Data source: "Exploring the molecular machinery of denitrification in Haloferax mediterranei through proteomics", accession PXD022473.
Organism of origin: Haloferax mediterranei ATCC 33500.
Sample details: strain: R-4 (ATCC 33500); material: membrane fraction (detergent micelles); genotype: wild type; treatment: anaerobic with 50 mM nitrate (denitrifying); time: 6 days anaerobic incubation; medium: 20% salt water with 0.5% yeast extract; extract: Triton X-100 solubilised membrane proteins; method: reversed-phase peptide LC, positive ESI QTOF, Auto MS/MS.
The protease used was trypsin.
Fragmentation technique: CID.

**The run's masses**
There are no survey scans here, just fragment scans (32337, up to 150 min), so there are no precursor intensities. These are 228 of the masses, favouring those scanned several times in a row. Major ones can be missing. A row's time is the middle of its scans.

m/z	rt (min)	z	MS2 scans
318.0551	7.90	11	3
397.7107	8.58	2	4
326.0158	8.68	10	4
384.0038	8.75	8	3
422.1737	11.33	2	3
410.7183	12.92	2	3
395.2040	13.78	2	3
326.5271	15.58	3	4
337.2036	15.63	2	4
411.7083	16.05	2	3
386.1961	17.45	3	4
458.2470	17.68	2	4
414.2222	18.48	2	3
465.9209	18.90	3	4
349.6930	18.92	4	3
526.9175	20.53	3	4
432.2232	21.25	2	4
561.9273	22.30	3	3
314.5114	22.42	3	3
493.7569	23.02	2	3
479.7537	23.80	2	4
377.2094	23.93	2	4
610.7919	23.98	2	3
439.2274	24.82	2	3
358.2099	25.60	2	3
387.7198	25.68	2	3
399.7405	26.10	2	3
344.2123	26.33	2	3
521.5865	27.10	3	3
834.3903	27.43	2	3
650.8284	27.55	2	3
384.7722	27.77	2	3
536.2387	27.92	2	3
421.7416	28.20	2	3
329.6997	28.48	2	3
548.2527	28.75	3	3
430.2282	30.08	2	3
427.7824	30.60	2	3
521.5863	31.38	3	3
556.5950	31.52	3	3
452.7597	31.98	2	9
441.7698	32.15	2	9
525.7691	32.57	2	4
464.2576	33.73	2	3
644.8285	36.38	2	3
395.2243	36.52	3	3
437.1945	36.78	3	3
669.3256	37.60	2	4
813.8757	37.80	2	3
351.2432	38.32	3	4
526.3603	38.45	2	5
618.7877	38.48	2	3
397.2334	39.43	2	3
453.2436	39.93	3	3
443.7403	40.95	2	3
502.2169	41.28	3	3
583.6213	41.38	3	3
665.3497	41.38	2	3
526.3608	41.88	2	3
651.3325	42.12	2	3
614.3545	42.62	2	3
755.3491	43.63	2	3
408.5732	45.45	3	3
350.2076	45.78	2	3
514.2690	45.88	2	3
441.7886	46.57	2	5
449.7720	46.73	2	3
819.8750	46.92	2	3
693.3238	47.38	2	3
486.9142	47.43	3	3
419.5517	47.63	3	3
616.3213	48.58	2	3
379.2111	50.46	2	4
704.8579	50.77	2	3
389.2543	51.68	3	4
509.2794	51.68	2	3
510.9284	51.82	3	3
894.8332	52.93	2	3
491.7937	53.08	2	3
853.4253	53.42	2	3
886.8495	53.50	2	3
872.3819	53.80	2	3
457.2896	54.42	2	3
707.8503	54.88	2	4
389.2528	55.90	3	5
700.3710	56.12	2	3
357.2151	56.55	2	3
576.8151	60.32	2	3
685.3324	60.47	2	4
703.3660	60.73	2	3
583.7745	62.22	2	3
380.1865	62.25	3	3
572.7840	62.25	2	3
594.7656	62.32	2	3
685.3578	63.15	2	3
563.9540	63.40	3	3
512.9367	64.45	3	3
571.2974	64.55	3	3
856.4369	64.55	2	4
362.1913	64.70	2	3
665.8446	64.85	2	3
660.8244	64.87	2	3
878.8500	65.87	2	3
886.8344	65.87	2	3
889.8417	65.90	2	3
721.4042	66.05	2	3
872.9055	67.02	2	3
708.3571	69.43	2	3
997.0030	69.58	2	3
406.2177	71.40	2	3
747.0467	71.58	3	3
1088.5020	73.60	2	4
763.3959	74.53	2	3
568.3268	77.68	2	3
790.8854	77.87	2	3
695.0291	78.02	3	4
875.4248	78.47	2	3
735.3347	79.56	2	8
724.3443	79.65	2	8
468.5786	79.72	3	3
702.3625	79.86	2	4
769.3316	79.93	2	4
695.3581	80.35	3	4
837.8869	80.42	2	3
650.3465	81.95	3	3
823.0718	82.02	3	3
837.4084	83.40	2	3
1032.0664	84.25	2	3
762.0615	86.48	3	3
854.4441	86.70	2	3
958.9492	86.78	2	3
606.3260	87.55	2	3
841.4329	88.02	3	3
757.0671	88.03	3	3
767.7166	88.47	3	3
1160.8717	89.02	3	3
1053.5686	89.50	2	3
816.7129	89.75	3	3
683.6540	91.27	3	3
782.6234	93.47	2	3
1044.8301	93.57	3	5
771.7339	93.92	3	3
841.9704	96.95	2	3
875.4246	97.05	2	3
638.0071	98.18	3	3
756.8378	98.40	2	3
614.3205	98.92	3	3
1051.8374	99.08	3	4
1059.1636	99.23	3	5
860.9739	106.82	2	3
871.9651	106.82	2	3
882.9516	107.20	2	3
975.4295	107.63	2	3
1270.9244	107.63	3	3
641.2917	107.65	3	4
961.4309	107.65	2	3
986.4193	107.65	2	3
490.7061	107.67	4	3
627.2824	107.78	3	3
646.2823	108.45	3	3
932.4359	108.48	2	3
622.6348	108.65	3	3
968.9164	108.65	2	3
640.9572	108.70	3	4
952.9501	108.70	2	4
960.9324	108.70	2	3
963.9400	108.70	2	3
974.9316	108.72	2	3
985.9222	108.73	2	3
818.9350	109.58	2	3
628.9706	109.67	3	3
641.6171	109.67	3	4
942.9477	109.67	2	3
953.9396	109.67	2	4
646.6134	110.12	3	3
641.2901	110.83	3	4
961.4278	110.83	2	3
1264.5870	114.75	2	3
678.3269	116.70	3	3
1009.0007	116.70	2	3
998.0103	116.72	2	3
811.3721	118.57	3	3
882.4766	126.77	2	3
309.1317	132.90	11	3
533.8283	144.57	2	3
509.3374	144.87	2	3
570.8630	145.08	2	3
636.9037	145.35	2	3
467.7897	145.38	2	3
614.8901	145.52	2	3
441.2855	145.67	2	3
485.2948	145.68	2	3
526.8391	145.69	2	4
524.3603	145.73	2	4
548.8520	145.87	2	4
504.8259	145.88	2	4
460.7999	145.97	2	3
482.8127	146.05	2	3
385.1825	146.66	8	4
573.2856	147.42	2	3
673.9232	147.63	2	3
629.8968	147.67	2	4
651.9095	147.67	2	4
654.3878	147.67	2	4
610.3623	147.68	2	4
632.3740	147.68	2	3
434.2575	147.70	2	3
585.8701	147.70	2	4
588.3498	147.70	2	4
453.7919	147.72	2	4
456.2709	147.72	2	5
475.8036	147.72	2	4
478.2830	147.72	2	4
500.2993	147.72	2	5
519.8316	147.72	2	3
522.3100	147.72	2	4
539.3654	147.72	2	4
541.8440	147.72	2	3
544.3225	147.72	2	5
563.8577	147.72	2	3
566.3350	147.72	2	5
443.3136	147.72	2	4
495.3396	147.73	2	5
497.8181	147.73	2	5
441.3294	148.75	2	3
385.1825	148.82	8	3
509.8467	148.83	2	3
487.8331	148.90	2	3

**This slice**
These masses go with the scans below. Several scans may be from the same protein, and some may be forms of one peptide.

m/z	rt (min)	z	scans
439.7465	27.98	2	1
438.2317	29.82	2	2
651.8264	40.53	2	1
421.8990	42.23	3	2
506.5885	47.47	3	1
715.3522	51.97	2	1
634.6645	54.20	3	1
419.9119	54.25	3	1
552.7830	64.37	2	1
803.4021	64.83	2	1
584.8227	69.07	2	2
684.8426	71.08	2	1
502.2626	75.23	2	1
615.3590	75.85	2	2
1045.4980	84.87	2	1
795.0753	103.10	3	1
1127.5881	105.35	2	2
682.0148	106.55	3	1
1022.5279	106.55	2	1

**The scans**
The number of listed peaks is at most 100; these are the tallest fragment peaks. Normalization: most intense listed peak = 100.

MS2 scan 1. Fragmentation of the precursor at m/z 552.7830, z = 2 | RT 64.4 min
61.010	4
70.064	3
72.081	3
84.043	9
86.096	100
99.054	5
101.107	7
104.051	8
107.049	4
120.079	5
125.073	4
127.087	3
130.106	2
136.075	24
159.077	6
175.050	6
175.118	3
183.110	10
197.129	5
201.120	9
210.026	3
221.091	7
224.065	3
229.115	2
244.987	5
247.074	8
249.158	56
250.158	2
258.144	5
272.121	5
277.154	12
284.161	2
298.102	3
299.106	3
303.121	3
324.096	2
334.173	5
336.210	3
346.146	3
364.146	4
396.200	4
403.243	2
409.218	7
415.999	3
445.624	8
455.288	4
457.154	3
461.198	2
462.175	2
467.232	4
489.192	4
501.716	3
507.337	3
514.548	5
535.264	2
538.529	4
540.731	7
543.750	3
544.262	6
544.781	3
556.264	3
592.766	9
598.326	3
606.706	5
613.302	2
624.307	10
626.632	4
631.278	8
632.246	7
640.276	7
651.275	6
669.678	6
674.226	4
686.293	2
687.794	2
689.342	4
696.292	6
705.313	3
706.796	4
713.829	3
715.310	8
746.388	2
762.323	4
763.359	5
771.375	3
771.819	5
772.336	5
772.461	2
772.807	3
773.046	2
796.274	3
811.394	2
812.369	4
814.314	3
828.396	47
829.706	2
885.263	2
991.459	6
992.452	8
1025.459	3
Best match: LYGFNTSFR
ID confidence: good
Runners-up: none found
Fragment matches: 175.118 y1+ +R, 409.218 y3+ +SF, 624.307 y5+ +NT, 771.375 y6+ +F, 828.396 y7+ +G, 991.459 y8+ +Y, 277.154 b2+ +LY, 334.173 b3+ +G, 249.158 a2+, 544.262 parent-NH3++, 221.091 int. YG, 86.096 imm(L/I), 120.079 imm(F), 136.075 imm(Y)

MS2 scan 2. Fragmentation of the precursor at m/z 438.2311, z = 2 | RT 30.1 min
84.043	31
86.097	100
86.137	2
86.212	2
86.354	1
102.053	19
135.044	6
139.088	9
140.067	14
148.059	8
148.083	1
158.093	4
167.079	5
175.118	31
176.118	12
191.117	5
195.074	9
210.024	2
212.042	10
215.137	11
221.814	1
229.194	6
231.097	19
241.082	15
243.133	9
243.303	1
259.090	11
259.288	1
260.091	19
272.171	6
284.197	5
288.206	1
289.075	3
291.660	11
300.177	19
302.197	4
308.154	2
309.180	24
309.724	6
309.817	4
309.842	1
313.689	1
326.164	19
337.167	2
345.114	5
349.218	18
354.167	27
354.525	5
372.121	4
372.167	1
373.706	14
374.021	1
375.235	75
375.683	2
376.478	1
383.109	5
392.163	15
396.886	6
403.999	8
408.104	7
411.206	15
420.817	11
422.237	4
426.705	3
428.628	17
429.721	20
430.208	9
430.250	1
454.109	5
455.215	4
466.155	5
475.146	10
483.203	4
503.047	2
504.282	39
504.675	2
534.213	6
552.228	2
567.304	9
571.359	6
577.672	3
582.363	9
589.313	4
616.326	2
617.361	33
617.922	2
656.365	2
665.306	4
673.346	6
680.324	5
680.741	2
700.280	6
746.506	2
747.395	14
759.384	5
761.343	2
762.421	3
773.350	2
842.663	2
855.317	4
Best match: EELESLR
ID confidence: good
Runners-up: none found
Fragment matches: 175.118 y1+ +R, 288.206 y2+ +L, 375.235 y3+ +S, 504.282 y4+ +E, 617.361 y5+ +L, 309.180 y5++, 373.706 y6++ +E, 259.090 b2+ +EE, 158.093 y1-NH3+, 300.177 y5-H2O++, 241.082 b2-H2O+, 354.167 b3-H2O+, 483.203 b4-H2O+, 231.097 a2+, 429.721 parent-NH3++, 215.137 int. EL-CO, 243.133 int. EL, 84.043 imm(E-H2O), 86.097 imm(L/I)

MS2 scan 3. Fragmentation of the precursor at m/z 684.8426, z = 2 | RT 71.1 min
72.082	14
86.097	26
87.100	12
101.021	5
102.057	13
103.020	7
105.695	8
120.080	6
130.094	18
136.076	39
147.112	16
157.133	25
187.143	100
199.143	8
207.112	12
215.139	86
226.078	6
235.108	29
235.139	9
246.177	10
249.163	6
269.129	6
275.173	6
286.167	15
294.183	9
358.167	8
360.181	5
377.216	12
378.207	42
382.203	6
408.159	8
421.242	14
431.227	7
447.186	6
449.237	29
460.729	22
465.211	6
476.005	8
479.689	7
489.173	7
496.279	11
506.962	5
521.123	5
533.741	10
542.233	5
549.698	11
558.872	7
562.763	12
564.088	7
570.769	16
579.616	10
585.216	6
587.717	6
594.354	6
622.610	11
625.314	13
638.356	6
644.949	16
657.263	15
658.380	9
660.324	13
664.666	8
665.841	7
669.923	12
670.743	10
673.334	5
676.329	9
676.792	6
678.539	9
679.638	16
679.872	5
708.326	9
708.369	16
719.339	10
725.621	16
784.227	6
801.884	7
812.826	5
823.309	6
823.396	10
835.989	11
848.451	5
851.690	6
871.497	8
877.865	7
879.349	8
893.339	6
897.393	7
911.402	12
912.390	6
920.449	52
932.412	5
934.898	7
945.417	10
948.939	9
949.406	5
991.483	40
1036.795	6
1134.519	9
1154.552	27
Best match: TLYAPDSPFMVK
ID confidence: good
Runners-up: none found
Fragment matches: 147.112 y1+ +K, 246.177 y2+ +V, 377.216 y3+ +M, 708.369 y6+ +SPF, 823.396 y7+ +D, 920.449 y8+ +P, 460.729 y8++, 991.483 y9+ +A, 1154.552 y10+ +Y, 215.139 b2+ +TL, 449.237 b4+ +YA, 625.314 y11-H2O++, 431.227 b4-H2O+, 187.143 a2+, 421.242 a4+, 676.329 parent-NH3++, 207.112 int. YA-CO, 235.108 int. YA, 447.186 int. YAPD, 72.082 imm(V), 86.097 imm(L/I), 120.080 imm(F), 136.076 imm(Y)

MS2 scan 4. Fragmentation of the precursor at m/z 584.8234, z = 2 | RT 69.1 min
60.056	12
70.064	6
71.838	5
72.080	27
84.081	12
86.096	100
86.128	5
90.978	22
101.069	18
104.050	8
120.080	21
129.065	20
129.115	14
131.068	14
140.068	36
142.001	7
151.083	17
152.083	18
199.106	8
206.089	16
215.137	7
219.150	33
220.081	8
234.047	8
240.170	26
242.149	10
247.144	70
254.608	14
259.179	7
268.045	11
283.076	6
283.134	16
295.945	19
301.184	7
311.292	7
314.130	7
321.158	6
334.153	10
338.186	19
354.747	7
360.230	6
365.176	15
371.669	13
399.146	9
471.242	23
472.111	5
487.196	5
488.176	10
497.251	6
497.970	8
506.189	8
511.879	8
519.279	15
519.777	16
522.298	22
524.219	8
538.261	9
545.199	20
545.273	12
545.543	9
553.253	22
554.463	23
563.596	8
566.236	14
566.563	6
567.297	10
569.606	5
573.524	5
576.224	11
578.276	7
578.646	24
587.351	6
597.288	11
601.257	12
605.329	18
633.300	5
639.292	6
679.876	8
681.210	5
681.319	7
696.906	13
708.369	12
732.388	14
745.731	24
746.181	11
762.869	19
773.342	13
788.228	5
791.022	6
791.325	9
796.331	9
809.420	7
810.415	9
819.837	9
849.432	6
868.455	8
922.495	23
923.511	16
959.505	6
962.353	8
Best match: FVITDAALYR
ID confidence: firm
Runners-up: none found
Fragment matches: 338.186 y2+ +YR, 522.298 y4+ +AL, 708.369 y6+ +DA, 809.420 y7+ +T, 922.495 y8+ +I, 247.144 b2+ +FV, 360.230 b3+ +I, 321.158 y2-NH3+, 219.150 a2+, 72.080 imm(V), 86.096 imm(L/I), 120.080 imm(F), 129.115 imm(R)

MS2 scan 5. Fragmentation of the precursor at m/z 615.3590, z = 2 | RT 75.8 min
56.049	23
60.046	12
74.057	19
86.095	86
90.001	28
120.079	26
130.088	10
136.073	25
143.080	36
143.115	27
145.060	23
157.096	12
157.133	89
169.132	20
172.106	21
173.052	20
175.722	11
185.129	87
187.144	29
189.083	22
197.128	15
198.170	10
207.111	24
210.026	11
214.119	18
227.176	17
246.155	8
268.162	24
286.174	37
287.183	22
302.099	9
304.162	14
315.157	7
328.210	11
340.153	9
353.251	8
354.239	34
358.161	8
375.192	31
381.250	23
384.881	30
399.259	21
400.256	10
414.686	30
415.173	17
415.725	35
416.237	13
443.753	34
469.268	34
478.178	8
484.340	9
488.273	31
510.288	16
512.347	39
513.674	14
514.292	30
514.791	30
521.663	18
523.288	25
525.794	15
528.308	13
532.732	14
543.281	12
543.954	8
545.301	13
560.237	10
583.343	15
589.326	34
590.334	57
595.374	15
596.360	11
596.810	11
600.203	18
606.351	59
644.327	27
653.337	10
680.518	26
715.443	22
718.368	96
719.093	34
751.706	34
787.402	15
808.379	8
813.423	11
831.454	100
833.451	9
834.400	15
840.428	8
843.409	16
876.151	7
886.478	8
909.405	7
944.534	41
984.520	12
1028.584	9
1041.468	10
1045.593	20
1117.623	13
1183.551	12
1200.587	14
Best match: LATLIETIAER
ID confidence: firm
Runners-up: none found
Fragment matches: 304.162 y2+ +ER, 375.192 y3+ +A, 589.326 y5+ +TI, 718.368 y6+ +E, 831.454 y7+ +I, 416.237 y7++, 944.534 y8+ +L, 1045.593 y9+ +T, 523.288 y9++, 185.129 b2+ +LA, 286.174 b3+ +T, 399.259 b4+ +L, 512.347 b5+ +I, 514.292 y9-H2O++, 514.791 y9-NH3++, 268.162 b3-H2O+, 381.250 b4-H2O+, 157.133 a2+, 606.351 parent-H2O++, 86.095 imm(L/I)

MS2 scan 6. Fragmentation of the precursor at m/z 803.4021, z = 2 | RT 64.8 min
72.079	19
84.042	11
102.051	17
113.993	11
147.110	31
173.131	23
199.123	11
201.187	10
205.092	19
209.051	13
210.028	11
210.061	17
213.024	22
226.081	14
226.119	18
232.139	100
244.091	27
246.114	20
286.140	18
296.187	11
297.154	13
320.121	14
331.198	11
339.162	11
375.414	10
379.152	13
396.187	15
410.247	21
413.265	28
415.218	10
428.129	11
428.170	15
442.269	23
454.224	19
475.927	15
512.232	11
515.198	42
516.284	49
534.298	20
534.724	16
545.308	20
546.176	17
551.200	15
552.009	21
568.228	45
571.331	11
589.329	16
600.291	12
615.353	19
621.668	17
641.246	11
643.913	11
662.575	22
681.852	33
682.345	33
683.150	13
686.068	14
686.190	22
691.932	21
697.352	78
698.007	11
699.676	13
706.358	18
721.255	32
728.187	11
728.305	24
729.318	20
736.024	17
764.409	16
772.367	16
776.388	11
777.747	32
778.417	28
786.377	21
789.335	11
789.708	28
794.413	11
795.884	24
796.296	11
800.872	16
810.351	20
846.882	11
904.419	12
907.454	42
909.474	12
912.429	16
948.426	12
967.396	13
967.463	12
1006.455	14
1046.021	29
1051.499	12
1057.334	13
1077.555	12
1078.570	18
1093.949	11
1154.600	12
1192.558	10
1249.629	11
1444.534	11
Best match: ENLGDGLEYVGQVGR
ID confidence: firm
Runners-up: none found
Fragment matches: 232.139 y2+ +GR, 516.284 y5+ +GQV, 615.353 y6+ +V, 778.417 y7+ +Y, 907.454 y8+ +E, 454.224 y8++, 1077.555 y10+ +GL, 1249.629 y12+ +GD, 681.852 y13++ +L, 244.091 b2+ +EN, 226.081 b2-H2O+, 339.162 b3-H2O+, 396.187 b4-H2O+, 568.228 b6-H2O+, 810.351 b8-H2O+, 286.140 int. LGD, 72.079 imm(V)

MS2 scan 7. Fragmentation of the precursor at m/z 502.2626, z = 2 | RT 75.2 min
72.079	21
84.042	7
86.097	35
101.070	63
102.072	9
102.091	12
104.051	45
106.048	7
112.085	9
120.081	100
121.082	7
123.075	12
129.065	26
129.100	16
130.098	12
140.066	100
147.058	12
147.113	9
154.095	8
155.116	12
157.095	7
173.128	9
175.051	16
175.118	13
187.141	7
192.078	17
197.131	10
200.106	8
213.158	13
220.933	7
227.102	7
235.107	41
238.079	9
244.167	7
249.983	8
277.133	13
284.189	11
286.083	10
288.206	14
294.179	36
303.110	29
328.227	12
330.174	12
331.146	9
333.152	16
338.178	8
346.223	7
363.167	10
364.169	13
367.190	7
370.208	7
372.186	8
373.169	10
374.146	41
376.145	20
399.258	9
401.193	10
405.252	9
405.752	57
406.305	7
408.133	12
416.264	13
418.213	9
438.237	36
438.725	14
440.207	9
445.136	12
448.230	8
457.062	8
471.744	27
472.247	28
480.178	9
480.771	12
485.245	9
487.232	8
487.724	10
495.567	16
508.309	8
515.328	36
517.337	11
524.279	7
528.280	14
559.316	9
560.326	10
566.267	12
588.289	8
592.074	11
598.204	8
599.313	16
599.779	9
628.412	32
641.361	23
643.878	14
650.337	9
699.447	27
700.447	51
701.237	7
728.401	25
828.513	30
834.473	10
Best match: GAFSLAYFK
ID confidence: good
Runners-up: none found
Fragment matches: 147.113 y1+ +K, 294.179 y2+ +F, 528.280 y4+ +AY, 641.361 y5+ +L, 728.401 y6+ +S, 438.237 y7++ +F, 129.065 b2+ +GA, 363.167 b4+ +FS, 101.070 a2+, 86.097 imm(L/I), 120.081 imm(F), 102.072 a2+ 13C, 121.082 imm(F) 13C

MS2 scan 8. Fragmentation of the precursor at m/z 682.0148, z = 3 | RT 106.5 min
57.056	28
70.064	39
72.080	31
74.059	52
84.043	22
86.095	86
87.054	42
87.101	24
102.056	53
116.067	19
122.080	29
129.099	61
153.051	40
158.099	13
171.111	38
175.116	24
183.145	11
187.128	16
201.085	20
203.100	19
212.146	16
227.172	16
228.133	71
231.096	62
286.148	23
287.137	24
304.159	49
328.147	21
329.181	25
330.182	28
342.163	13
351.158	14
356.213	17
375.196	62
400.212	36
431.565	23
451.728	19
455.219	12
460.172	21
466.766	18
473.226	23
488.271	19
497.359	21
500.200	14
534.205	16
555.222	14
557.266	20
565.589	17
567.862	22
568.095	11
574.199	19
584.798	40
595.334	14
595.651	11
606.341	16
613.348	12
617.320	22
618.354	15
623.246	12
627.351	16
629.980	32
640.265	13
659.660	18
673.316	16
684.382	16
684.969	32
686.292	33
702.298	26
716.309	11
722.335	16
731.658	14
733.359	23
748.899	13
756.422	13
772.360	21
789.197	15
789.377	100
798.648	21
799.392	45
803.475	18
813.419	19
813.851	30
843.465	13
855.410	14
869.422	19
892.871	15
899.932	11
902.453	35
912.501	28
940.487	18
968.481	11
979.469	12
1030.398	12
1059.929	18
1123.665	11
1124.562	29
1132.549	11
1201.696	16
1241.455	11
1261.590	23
Best match: GVAVTELLETELGDELAER
ID confidence: good
Runners-up: none found
Fragment matches: 175.116 y1+ +R, 304.159 y2+ +E, 375.196 y3+ +A, 488.271 y4+ +L, 617.320 y5+ +E, 789.377 y7+ +GD, 902.453 y8+ +L, 451.728 y8++, 1132.549 y10+ +TE, 1261.590 y11+ +E, 228.133 b3+ +GVA, 912.501 b9+, 286.148 y2-H2O+, 287.137 y2-NH3+, 1124.562 b11-H2O+, 129.099 a2+, 356.213 int. ELL, 72.080 imm(V), 74.059 imm(T), 84.043 imm(E-H2O), 86.095 imm(L/I), 102.056 imm(E)

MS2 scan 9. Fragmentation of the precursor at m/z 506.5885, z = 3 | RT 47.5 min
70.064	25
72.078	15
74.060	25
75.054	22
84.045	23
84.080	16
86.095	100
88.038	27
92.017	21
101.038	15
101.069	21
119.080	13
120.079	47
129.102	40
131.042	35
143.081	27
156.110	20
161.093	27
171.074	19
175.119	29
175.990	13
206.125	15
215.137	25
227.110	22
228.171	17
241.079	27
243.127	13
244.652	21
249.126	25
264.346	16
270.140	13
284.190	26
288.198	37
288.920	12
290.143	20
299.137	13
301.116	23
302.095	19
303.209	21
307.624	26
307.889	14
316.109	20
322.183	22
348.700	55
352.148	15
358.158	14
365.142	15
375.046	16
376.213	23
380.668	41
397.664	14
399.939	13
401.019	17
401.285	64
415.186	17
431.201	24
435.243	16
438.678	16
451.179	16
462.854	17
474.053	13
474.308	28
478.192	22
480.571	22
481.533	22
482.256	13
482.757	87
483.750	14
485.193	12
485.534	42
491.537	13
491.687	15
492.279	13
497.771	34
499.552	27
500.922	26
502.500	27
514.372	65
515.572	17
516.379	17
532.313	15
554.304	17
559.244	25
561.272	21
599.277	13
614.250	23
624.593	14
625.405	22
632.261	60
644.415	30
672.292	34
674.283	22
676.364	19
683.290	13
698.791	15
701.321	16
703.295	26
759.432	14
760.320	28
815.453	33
Best match: SRDDTGAGDELLLR
ID confidence: firm
Runners-up: none found
Fragment matches: 175.119 y1+ +R, 288.198 y2+ +L, 401.285 y3+ +L, 514.372 y4+ +L, 815.453 y7+ +GDE, 632.261 b6+, 703.295 b7+ +A, 352.148 b7++, 760.320 b8+ +G, 380.668 b8++, 559.244 b11++ +DEL, 625.405 y5-H2O+, 435.243 y8-NH3++, 227.110 b2-NH3+, 614.250 b6-H2O+, 500.922 parent-NH3+++, 302.095 int. GDE, 358.158 int. DEL, 74.060 imm(T), 84.045 imm(E-H2O), 86.095 imm(L/I), 88.038 imm(D)

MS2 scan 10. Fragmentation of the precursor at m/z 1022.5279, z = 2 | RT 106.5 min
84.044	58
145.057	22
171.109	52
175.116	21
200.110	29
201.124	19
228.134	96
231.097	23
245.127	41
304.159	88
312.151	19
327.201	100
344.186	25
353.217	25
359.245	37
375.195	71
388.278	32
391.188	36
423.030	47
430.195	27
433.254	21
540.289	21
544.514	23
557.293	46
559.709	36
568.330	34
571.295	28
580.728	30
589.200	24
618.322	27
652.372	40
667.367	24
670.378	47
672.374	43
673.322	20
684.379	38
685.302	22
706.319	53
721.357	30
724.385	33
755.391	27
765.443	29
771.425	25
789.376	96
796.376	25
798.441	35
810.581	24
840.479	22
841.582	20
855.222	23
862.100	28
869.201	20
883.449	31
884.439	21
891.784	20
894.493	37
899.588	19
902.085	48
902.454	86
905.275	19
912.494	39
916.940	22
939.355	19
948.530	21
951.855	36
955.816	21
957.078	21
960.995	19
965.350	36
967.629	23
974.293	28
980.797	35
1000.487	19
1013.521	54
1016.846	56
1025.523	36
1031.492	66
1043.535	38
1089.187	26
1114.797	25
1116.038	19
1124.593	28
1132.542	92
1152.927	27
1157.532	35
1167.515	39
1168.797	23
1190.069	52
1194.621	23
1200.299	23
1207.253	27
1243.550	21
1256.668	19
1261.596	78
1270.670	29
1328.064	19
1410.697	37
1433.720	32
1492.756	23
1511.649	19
Same neutral mass as scan 8, at another charge and at about the same time. Shared peaks include scan 8's b9+, y1+, y2+, y3+, y7+, y8+, y10+ and y11+.
Best match: GVAVTELLETELGDELAER
ID confidence: firm
Runners-up: none found
Fragment matches: 175.116 y1+ +R, 304.159 y2+ +E, 375.195 y3+ +A, 789.376 y7+, 902.454 y8+ +L, 1031.492 y9+ +E, 1132.542 y10+ +T, 1261.596 y11+ +E, 228.134 b3+ +GVA, 327.201 b4+ +V, 557.293 b6+ +TE, 670.378 b7+ +L, 912.494 b9+ +LE, 884.439 y8-H2O+, 652.372 b7-H2O+, 765.443 b8-H2O+, 894.493 b9-H2O+, 1124.593 b11-H2O+, 1013.521 parent-H2O++, 84.044 imm(E-H2O)

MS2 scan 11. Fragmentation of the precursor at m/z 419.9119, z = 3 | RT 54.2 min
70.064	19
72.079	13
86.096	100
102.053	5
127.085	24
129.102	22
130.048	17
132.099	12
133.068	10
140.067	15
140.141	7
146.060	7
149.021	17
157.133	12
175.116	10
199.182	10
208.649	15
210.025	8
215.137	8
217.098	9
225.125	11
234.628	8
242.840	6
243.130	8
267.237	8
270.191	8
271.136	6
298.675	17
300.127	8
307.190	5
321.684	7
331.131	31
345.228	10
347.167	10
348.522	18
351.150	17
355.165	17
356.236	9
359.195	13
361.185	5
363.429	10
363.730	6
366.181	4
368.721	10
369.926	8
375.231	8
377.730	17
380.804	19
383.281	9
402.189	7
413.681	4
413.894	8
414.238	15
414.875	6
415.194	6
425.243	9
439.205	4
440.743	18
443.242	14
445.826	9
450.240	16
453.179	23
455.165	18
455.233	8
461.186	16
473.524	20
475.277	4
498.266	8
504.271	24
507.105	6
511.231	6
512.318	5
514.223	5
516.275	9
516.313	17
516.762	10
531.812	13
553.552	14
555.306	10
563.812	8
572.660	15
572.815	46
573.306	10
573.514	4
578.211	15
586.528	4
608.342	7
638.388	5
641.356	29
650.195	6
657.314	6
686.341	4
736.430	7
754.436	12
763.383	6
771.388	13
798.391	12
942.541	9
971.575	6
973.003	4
Relative to scan 2, the neutral mass is about 382.27 Da heavier. Shared peaks include that scan's y1+, y3+ and y4+. Shifted by that mass: scan 2's b2+ to 641.356 (b5+ here).
Best match: LLREELESLR
ID confidence: firm
Runners-up: none found
Fragment matches: 175.116 y1+ +R, 375.231 y3+ +SL, 504.271 y4+ +E, 516.275 y8++, 572.815 y9++ +L, 383.281 b3+ +LLR, 512.318 b4+ +E, 641.356 b5+ +E, 754.436 b6+ +L, 377.730 b6++, 270.191 y2-H2O+, 563.812 y9-H2O++, 736.430 b6-H2O+, 368.721 b6-H2O++, 199.182 a2+, 414.238 parent-NH3+++, 443.242 int. LESL, 86.096 imm(L/I), 102.053 imm(E)

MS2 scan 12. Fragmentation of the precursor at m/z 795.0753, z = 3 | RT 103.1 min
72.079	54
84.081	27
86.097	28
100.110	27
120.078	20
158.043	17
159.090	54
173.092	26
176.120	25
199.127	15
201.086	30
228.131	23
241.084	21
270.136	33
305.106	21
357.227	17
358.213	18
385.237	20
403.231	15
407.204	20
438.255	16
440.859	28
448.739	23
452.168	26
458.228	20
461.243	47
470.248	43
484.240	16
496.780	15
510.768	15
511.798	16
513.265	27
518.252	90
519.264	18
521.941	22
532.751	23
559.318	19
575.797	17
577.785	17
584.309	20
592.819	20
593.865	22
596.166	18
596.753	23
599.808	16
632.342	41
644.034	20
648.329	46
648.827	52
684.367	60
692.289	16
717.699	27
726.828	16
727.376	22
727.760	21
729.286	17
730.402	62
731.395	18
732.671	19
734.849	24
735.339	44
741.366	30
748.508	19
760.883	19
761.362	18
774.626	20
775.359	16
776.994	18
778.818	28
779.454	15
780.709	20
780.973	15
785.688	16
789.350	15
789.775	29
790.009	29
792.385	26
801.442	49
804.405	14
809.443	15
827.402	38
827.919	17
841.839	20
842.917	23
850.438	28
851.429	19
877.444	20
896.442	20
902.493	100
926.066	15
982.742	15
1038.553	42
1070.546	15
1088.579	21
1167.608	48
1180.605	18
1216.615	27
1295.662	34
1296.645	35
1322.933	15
Best match: LGRDELPGTVEQWTAVLDEVR
ID confidence: good
Runners-up: none found
Fragment matches: 403.231 y3+ +EVR, 518.252 y4+ +D, 730.402 y6+ +VL, 801.442 y7+ +A, 902.493 y8+ +T, 1088.579 y9+ +W, 1216.615 y10+ +Q, 850.438 y15++, 684.367 b6+, 470.248 b9++ +PGT, 1038.553 b10+ +V, 1167.608 b11+ +E, 584.309 b11++, 1295.662 b12+ +Q, 648.329 b12++, 741.366 b13++ +W, 827.402 b15++ +TA, 1070.546 y9-H2O+, 599.808 y10-H2O++, 461.243 b9-H2O++, 510.768 b10-H2O++, 575.797 b11-NH3++, 458.228 int. TVEQ, 484.240 int. PGTVE, 72.079 imm(V), 86.097 imm(L/I), 159.090 imm(W), 648.827 b12++ 13C

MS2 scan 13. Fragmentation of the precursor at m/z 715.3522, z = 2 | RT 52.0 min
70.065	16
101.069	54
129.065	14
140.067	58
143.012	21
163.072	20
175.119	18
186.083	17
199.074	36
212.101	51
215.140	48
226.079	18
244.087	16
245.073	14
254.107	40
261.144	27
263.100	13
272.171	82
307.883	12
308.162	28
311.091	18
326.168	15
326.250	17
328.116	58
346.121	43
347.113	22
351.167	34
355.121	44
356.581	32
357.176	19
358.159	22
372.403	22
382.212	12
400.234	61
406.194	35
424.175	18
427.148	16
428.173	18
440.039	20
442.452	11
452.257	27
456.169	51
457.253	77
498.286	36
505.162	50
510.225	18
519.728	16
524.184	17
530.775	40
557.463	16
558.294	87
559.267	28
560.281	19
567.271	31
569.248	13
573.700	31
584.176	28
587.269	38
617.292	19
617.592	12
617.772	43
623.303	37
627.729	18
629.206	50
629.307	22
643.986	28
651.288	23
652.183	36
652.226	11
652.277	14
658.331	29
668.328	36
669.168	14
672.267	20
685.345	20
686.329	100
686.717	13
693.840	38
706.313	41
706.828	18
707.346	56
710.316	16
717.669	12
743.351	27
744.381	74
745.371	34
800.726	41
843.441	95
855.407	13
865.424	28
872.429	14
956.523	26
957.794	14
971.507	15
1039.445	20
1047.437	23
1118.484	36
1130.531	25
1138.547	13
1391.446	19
Best match: GADETIVWTGQPR
ID confidence: good
Runners-up: none found
Fragment matches: 175.119 y1+ +R, 272.171 y2+ +P, 400.234 y3+ +Q, 457.253 y4+ +G, 558.294 y5+ +T, 744.381 y6+ +W, 843.441 y7+ +V, 956.523 y8+ +I, 129.065 b2+ +GA, 587.269 b6+, 686.329 b7+ +V, 872.429 b8+ +W, 226.079 b3-H2O+, 355.121 b4-H2O+, 456.169 b5-H2O+, 569.248 b6-H2O+, 668.328 b7-H2O+, 559.267 a6+, 346.121 int. DET, 70.065 imm(P)

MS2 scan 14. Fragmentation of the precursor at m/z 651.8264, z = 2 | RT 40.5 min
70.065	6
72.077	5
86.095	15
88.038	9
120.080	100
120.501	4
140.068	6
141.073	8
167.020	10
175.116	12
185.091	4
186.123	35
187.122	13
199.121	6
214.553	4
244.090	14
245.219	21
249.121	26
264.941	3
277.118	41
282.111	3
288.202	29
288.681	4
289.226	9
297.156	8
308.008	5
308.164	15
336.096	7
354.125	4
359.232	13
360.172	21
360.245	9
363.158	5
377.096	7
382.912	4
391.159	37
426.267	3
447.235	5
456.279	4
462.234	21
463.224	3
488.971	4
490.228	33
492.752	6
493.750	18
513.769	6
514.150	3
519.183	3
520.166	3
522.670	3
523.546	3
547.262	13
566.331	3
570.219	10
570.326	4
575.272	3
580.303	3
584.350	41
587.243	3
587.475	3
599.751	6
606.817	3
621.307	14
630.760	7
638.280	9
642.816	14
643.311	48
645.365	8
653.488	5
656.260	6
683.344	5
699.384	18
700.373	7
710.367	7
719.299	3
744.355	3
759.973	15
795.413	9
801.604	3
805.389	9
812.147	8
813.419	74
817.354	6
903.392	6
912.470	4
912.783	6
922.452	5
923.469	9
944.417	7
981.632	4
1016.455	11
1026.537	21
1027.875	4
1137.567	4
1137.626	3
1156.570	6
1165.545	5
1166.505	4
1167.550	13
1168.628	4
Best match: FENVNDPQALR
ID confidence: firm
Runners-up: none found
Fragment matches: 175.116 y1+ +R, 288.202 y2+ +L, 584.350 y5+ +PQA, 699.384 y6+ +D, 813.419 y7+ +N, 1026.537 y9+ +NV, 513.769 y9++, 277.118 b2+ +FE, 391.159 b3+ +N, 490.228 b4+ +V, 719.299 b6+ +ND, 944.417 b8+ +PQ, 795.413 y7-H2O+, 1137.567 y10-H2O+, 587.243 b5-NH3+, 249.121 a2+, 462.234 a4+, 642.816 parent-H2O++, 643.311 parent-NH3++, 244.090 int. EN, 297.156 int. PQA, 70.065 imm(P), 86.095 imm(L/I), 88.038 imm(D), 120.080 imm(F)

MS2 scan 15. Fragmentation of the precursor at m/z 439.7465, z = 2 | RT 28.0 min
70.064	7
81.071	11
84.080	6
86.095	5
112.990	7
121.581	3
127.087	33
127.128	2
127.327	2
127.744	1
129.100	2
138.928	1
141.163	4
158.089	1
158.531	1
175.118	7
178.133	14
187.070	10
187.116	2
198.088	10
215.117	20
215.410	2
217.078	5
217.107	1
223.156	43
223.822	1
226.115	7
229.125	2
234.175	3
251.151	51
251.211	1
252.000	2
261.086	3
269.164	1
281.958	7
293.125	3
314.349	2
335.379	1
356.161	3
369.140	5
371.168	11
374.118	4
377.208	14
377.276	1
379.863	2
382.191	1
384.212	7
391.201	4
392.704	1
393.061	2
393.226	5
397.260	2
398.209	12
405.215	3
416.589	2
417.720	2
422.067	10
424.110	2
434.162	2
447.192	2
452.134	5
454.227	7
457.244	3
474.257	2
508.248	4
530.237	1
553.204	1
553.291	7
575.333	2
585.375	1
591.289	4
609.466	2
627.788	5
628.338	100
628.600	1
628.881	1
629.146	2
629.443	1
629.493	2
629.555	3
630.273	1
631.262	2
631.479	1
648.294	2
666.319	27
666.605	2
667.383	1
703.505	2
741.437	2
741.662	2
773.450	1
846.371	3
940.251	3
Best match: unknown

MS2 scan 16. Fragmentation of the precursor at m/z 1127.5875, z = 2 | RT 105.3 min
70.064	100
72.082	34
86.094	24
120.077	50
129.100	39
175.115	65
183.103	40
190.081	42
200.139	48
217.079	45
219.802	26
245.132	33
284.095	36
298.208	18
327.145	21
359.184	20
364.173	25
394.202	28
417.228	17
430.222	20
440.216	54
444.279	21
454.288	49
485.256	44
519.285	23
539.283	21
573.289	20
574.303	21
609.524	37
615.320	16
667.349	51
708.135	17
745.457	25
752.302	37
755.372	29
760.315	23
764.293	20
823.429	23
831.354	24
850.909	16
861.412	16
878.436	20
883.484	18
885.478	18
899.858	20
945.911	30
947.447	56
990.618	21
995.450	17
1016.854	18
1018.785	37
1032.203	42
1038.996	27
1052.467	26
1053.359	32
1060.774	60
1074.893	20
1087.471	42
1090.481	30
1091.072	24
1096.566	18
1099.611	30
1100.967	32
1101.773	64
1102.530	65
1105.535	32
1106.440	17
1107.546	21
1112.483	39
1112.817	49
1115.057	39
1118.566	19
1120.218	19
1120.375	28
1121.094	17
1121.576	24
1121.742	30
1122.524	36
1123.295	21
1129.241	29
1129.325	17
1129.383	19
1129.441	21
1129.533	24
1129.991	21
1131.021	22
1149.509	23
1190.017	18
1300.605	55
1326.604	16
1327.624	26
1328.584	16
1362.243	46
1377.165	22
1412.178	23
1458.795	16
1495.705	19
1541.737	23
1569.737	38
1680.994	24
Best match: not identified

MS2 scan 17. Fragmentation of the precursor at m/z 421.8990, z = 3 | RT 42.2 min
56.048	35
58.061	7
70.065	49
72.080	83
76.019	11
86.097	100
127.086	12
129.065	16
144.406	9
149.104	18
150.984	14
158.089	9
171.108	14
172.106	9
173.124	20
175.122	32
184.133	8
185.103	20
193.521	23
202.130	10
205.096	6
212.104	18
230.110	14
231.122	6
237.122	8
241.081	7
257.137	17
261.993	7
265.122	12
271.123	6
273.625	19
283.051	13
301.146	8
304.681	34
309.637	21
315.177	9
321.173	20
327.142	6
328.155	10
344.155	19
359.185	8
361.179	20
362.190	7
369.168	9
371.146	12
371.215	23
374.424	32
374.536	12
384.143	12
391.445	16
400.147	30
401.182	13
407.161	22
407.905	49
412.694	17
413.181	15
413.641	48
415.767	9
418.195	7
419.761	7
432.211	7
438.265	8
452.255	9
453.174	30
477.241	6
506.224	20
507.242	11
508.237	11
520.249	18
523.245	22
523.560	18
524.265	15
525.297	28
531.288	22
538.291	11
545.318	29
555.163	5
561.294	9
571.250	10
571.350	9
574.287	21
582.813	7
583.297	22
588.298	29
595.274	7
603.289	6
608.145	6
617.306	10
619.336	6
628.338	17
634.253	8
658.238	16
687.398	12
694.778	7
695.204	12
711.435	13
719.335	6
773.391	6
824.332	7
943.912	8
Best match: VDK(carb)HLPGIGER
ID confidence: good
Runners-up: none found
Fragment matches: 175.122 y1+ +R, 361.179 y3+ +GE, 531.288 y5+ +GI, 628.338 y6+ +P, 371.215 y7++ +L, 525.297 y9++ +K(carb)H, 582.813 y10++ +D, 452.255 b8++, 158.089 y1-NH3+, 344.155 y3-NH3+, 574.287 y10-NH3++, 773.391 b7-NH3+, 70.065 imm(P), 72.080 imm(V), 86.097 imm(L/I)

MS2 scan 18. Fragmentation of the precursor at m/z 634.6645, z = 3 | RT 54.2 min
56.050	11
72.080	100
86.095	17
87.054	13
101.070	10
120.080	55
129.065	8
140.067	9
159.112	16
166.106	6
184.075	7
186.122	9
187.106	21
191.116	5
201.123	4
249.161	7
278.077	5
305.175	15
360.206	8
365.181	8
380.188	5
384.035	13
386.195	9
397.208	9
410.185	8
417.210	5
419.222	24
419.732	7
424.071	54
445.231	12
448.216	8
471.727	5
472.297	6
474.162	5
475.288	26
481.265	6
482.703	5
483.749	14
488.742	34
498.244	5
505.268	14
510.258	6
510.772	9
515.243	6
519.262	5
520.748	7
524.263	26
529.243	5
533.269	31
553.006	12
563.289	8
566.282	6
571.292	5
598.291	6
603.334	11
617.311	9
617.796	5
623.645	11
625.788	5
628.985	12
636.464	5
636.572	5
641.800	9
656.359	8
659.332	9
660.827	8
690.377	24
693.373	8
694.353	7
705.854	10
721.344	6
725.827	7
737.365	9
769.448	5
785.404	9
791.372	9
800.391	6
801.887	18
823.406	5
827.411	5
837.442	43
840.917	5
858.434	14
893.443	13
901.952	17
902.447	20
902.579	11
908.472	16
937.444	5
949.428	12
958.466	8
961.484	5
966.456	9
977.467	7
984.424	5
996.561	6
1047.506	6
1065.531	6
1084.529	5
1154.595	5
Best match: VSLEHVQNSAFSQGITGK
ID confidence: firm
Runners-up: none found
Fragment matches: 305.175 y3+ +TGK, 475.288 y5+ +GI, 603.334 y6+ +Q, 690.377 y7+ +S, 837.442 y8+ +F, 419.222 y8++, 908.472 y9+ +A, 737.365 y14++, 801.887 y15++ +E, 858.434 y16++ +L, 901.952 y17++ +S, 187.106 b2+ +VS, 566.282 b5+ +LEH, 397.208 b7++ +VQ, 1065.531 b10+ +NSA, 533.269 b10++, 186.122 y2-H2O+, 201.123 y4-NH3++, 893.443 y17-NH3++, 445.231 b8-H2O++, 977.467 b9-NH3+, 488.742 b9-H2O++, 1047.506 b10-H2O+, 524.263 b10-H2O++, 598.291 b11-NH3++, 641.800 b12-NH3++, 840.917 b16-H2O++, 159.112 a2+, 628.985 parent-NH3+++, 380.188 int. LEH, 72.080 imm(V), 86.095 imm(L/I), 87.054 imm(N), 101.070 imm(Q), 120.080 imm(F), 902.447 y17++ 13C

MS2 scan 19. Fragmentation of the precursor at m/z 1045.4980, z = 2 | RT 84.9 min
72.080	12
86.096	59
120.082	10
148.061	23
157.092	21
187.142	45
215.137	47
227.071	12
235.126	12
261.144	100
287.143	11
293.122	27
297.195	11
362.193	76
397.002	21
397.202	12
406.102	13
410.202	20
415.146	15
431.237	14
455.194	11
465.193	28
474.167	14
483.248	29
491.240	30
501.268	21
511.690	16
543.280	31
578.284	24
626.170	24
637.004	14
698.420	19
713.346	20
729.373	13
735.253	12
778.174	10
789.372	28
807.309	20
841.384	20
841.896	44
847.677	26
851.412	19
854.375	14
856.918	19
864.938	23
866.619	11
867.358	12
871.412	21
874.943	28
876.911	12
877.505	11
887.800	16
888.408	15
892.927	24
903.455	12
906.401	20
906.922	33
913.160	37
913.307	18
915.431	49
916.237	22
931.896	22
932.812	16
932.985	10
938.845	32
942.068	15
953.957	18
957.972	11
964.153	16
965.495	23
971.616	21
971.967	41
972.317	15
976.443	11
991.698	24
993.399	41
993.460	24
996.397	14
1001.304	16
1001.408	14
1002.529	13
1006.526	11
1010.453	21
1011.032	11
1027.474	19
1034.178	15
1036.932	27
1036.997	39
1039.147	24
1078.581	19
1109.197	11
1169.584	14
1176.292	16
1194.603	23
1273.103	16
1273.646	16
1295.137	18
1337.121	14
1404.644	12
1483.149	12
Best match: ATGSLAEVHVLDGDESFTLE
ID confidence: good
Runners-up: none found
Fragment matches: 148.061 y1+ +E, 261.144 y2+ +L, 362.193 y3+ +T, 501.268 b6+, 729.373 b8+ +EV, 965.495 b10+ +HV, 483.248 b10++, 1078.581 b11+ +L, 915.431 b18++, 971.967 b19++ +L, 578.284 y5-H2O+, 1036.997 parent-NH3++, 465.193 int. ESFT, 72.080 imm(V), 86.096 imm(L/I), 120.082 imm(F)

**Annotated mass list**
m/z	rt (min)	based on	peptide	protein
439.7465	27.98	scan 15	unknown	-
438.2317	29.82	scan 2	EELESLR	iucA
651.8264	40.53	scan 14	FENVNDPQALR	PH domain-containing protein (I3R425)
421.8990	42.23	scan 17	VDK(carb)HLPGIGER	iucA
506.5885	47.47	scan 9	SRDDTGAGDELLLR	iucA
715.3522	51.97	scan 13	GADETIVWTGQPR	PH domain-containing protein (I3R425)
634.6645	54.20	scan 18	VSLEHVQNSAFSQGITGK	PH domain-containing protein (I3R425)
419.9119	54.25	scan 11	LLREELESLR	iucA
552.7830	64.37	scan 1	LYGFNTSFR	iucA
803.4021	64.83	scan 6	ENLGDGLEYVGQVGR	iucA
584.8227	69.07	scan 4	FVITDAALYR	PH domain-containing protein (I3R425)
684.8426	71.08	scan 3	TLYAPDSPFMVK	iucA
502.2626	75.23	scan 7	GAFSLAYFK	iucA
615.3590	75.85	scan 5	LATLIETIAER	iucA
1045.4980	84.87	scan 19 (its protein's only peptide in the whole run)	ATGSLAEVHVLDGDESFTLE	UPF0173 metal-dependent hydrolase HFX_1354 (I3R4A5) (rests on one peptide)
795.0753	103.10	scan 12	LGRDELPGTVEQWTAVLDEVR	PH domain-containing protein (I3R425)
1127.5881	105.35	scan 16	unknown	-
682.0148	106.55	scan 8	GVAVTELLETELGDELAER	iucA
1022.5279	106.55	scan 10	GVAVTELLETELGDELAER	iucA

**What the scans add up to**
- Scans 1, 2, 3, 5, 6, 7, 8, 9, 10, 11 and 17: 10 peptides of Iron transporter (iucA, I3R9H0). These scans cover residues 108-121, 143-151, 187-195, 259-273, 283-294, 316-334, 393-403, 475-485 and 529-538 of its 599 residues.
- Scans 4, 12, 13, 14 and 18: 5 peptides of PH domain-containing protein (HFX_1272, I3R425). These scans cover residues 40-52, 105-114, 126-143, 162-172 and 179-199 of its 206 residues.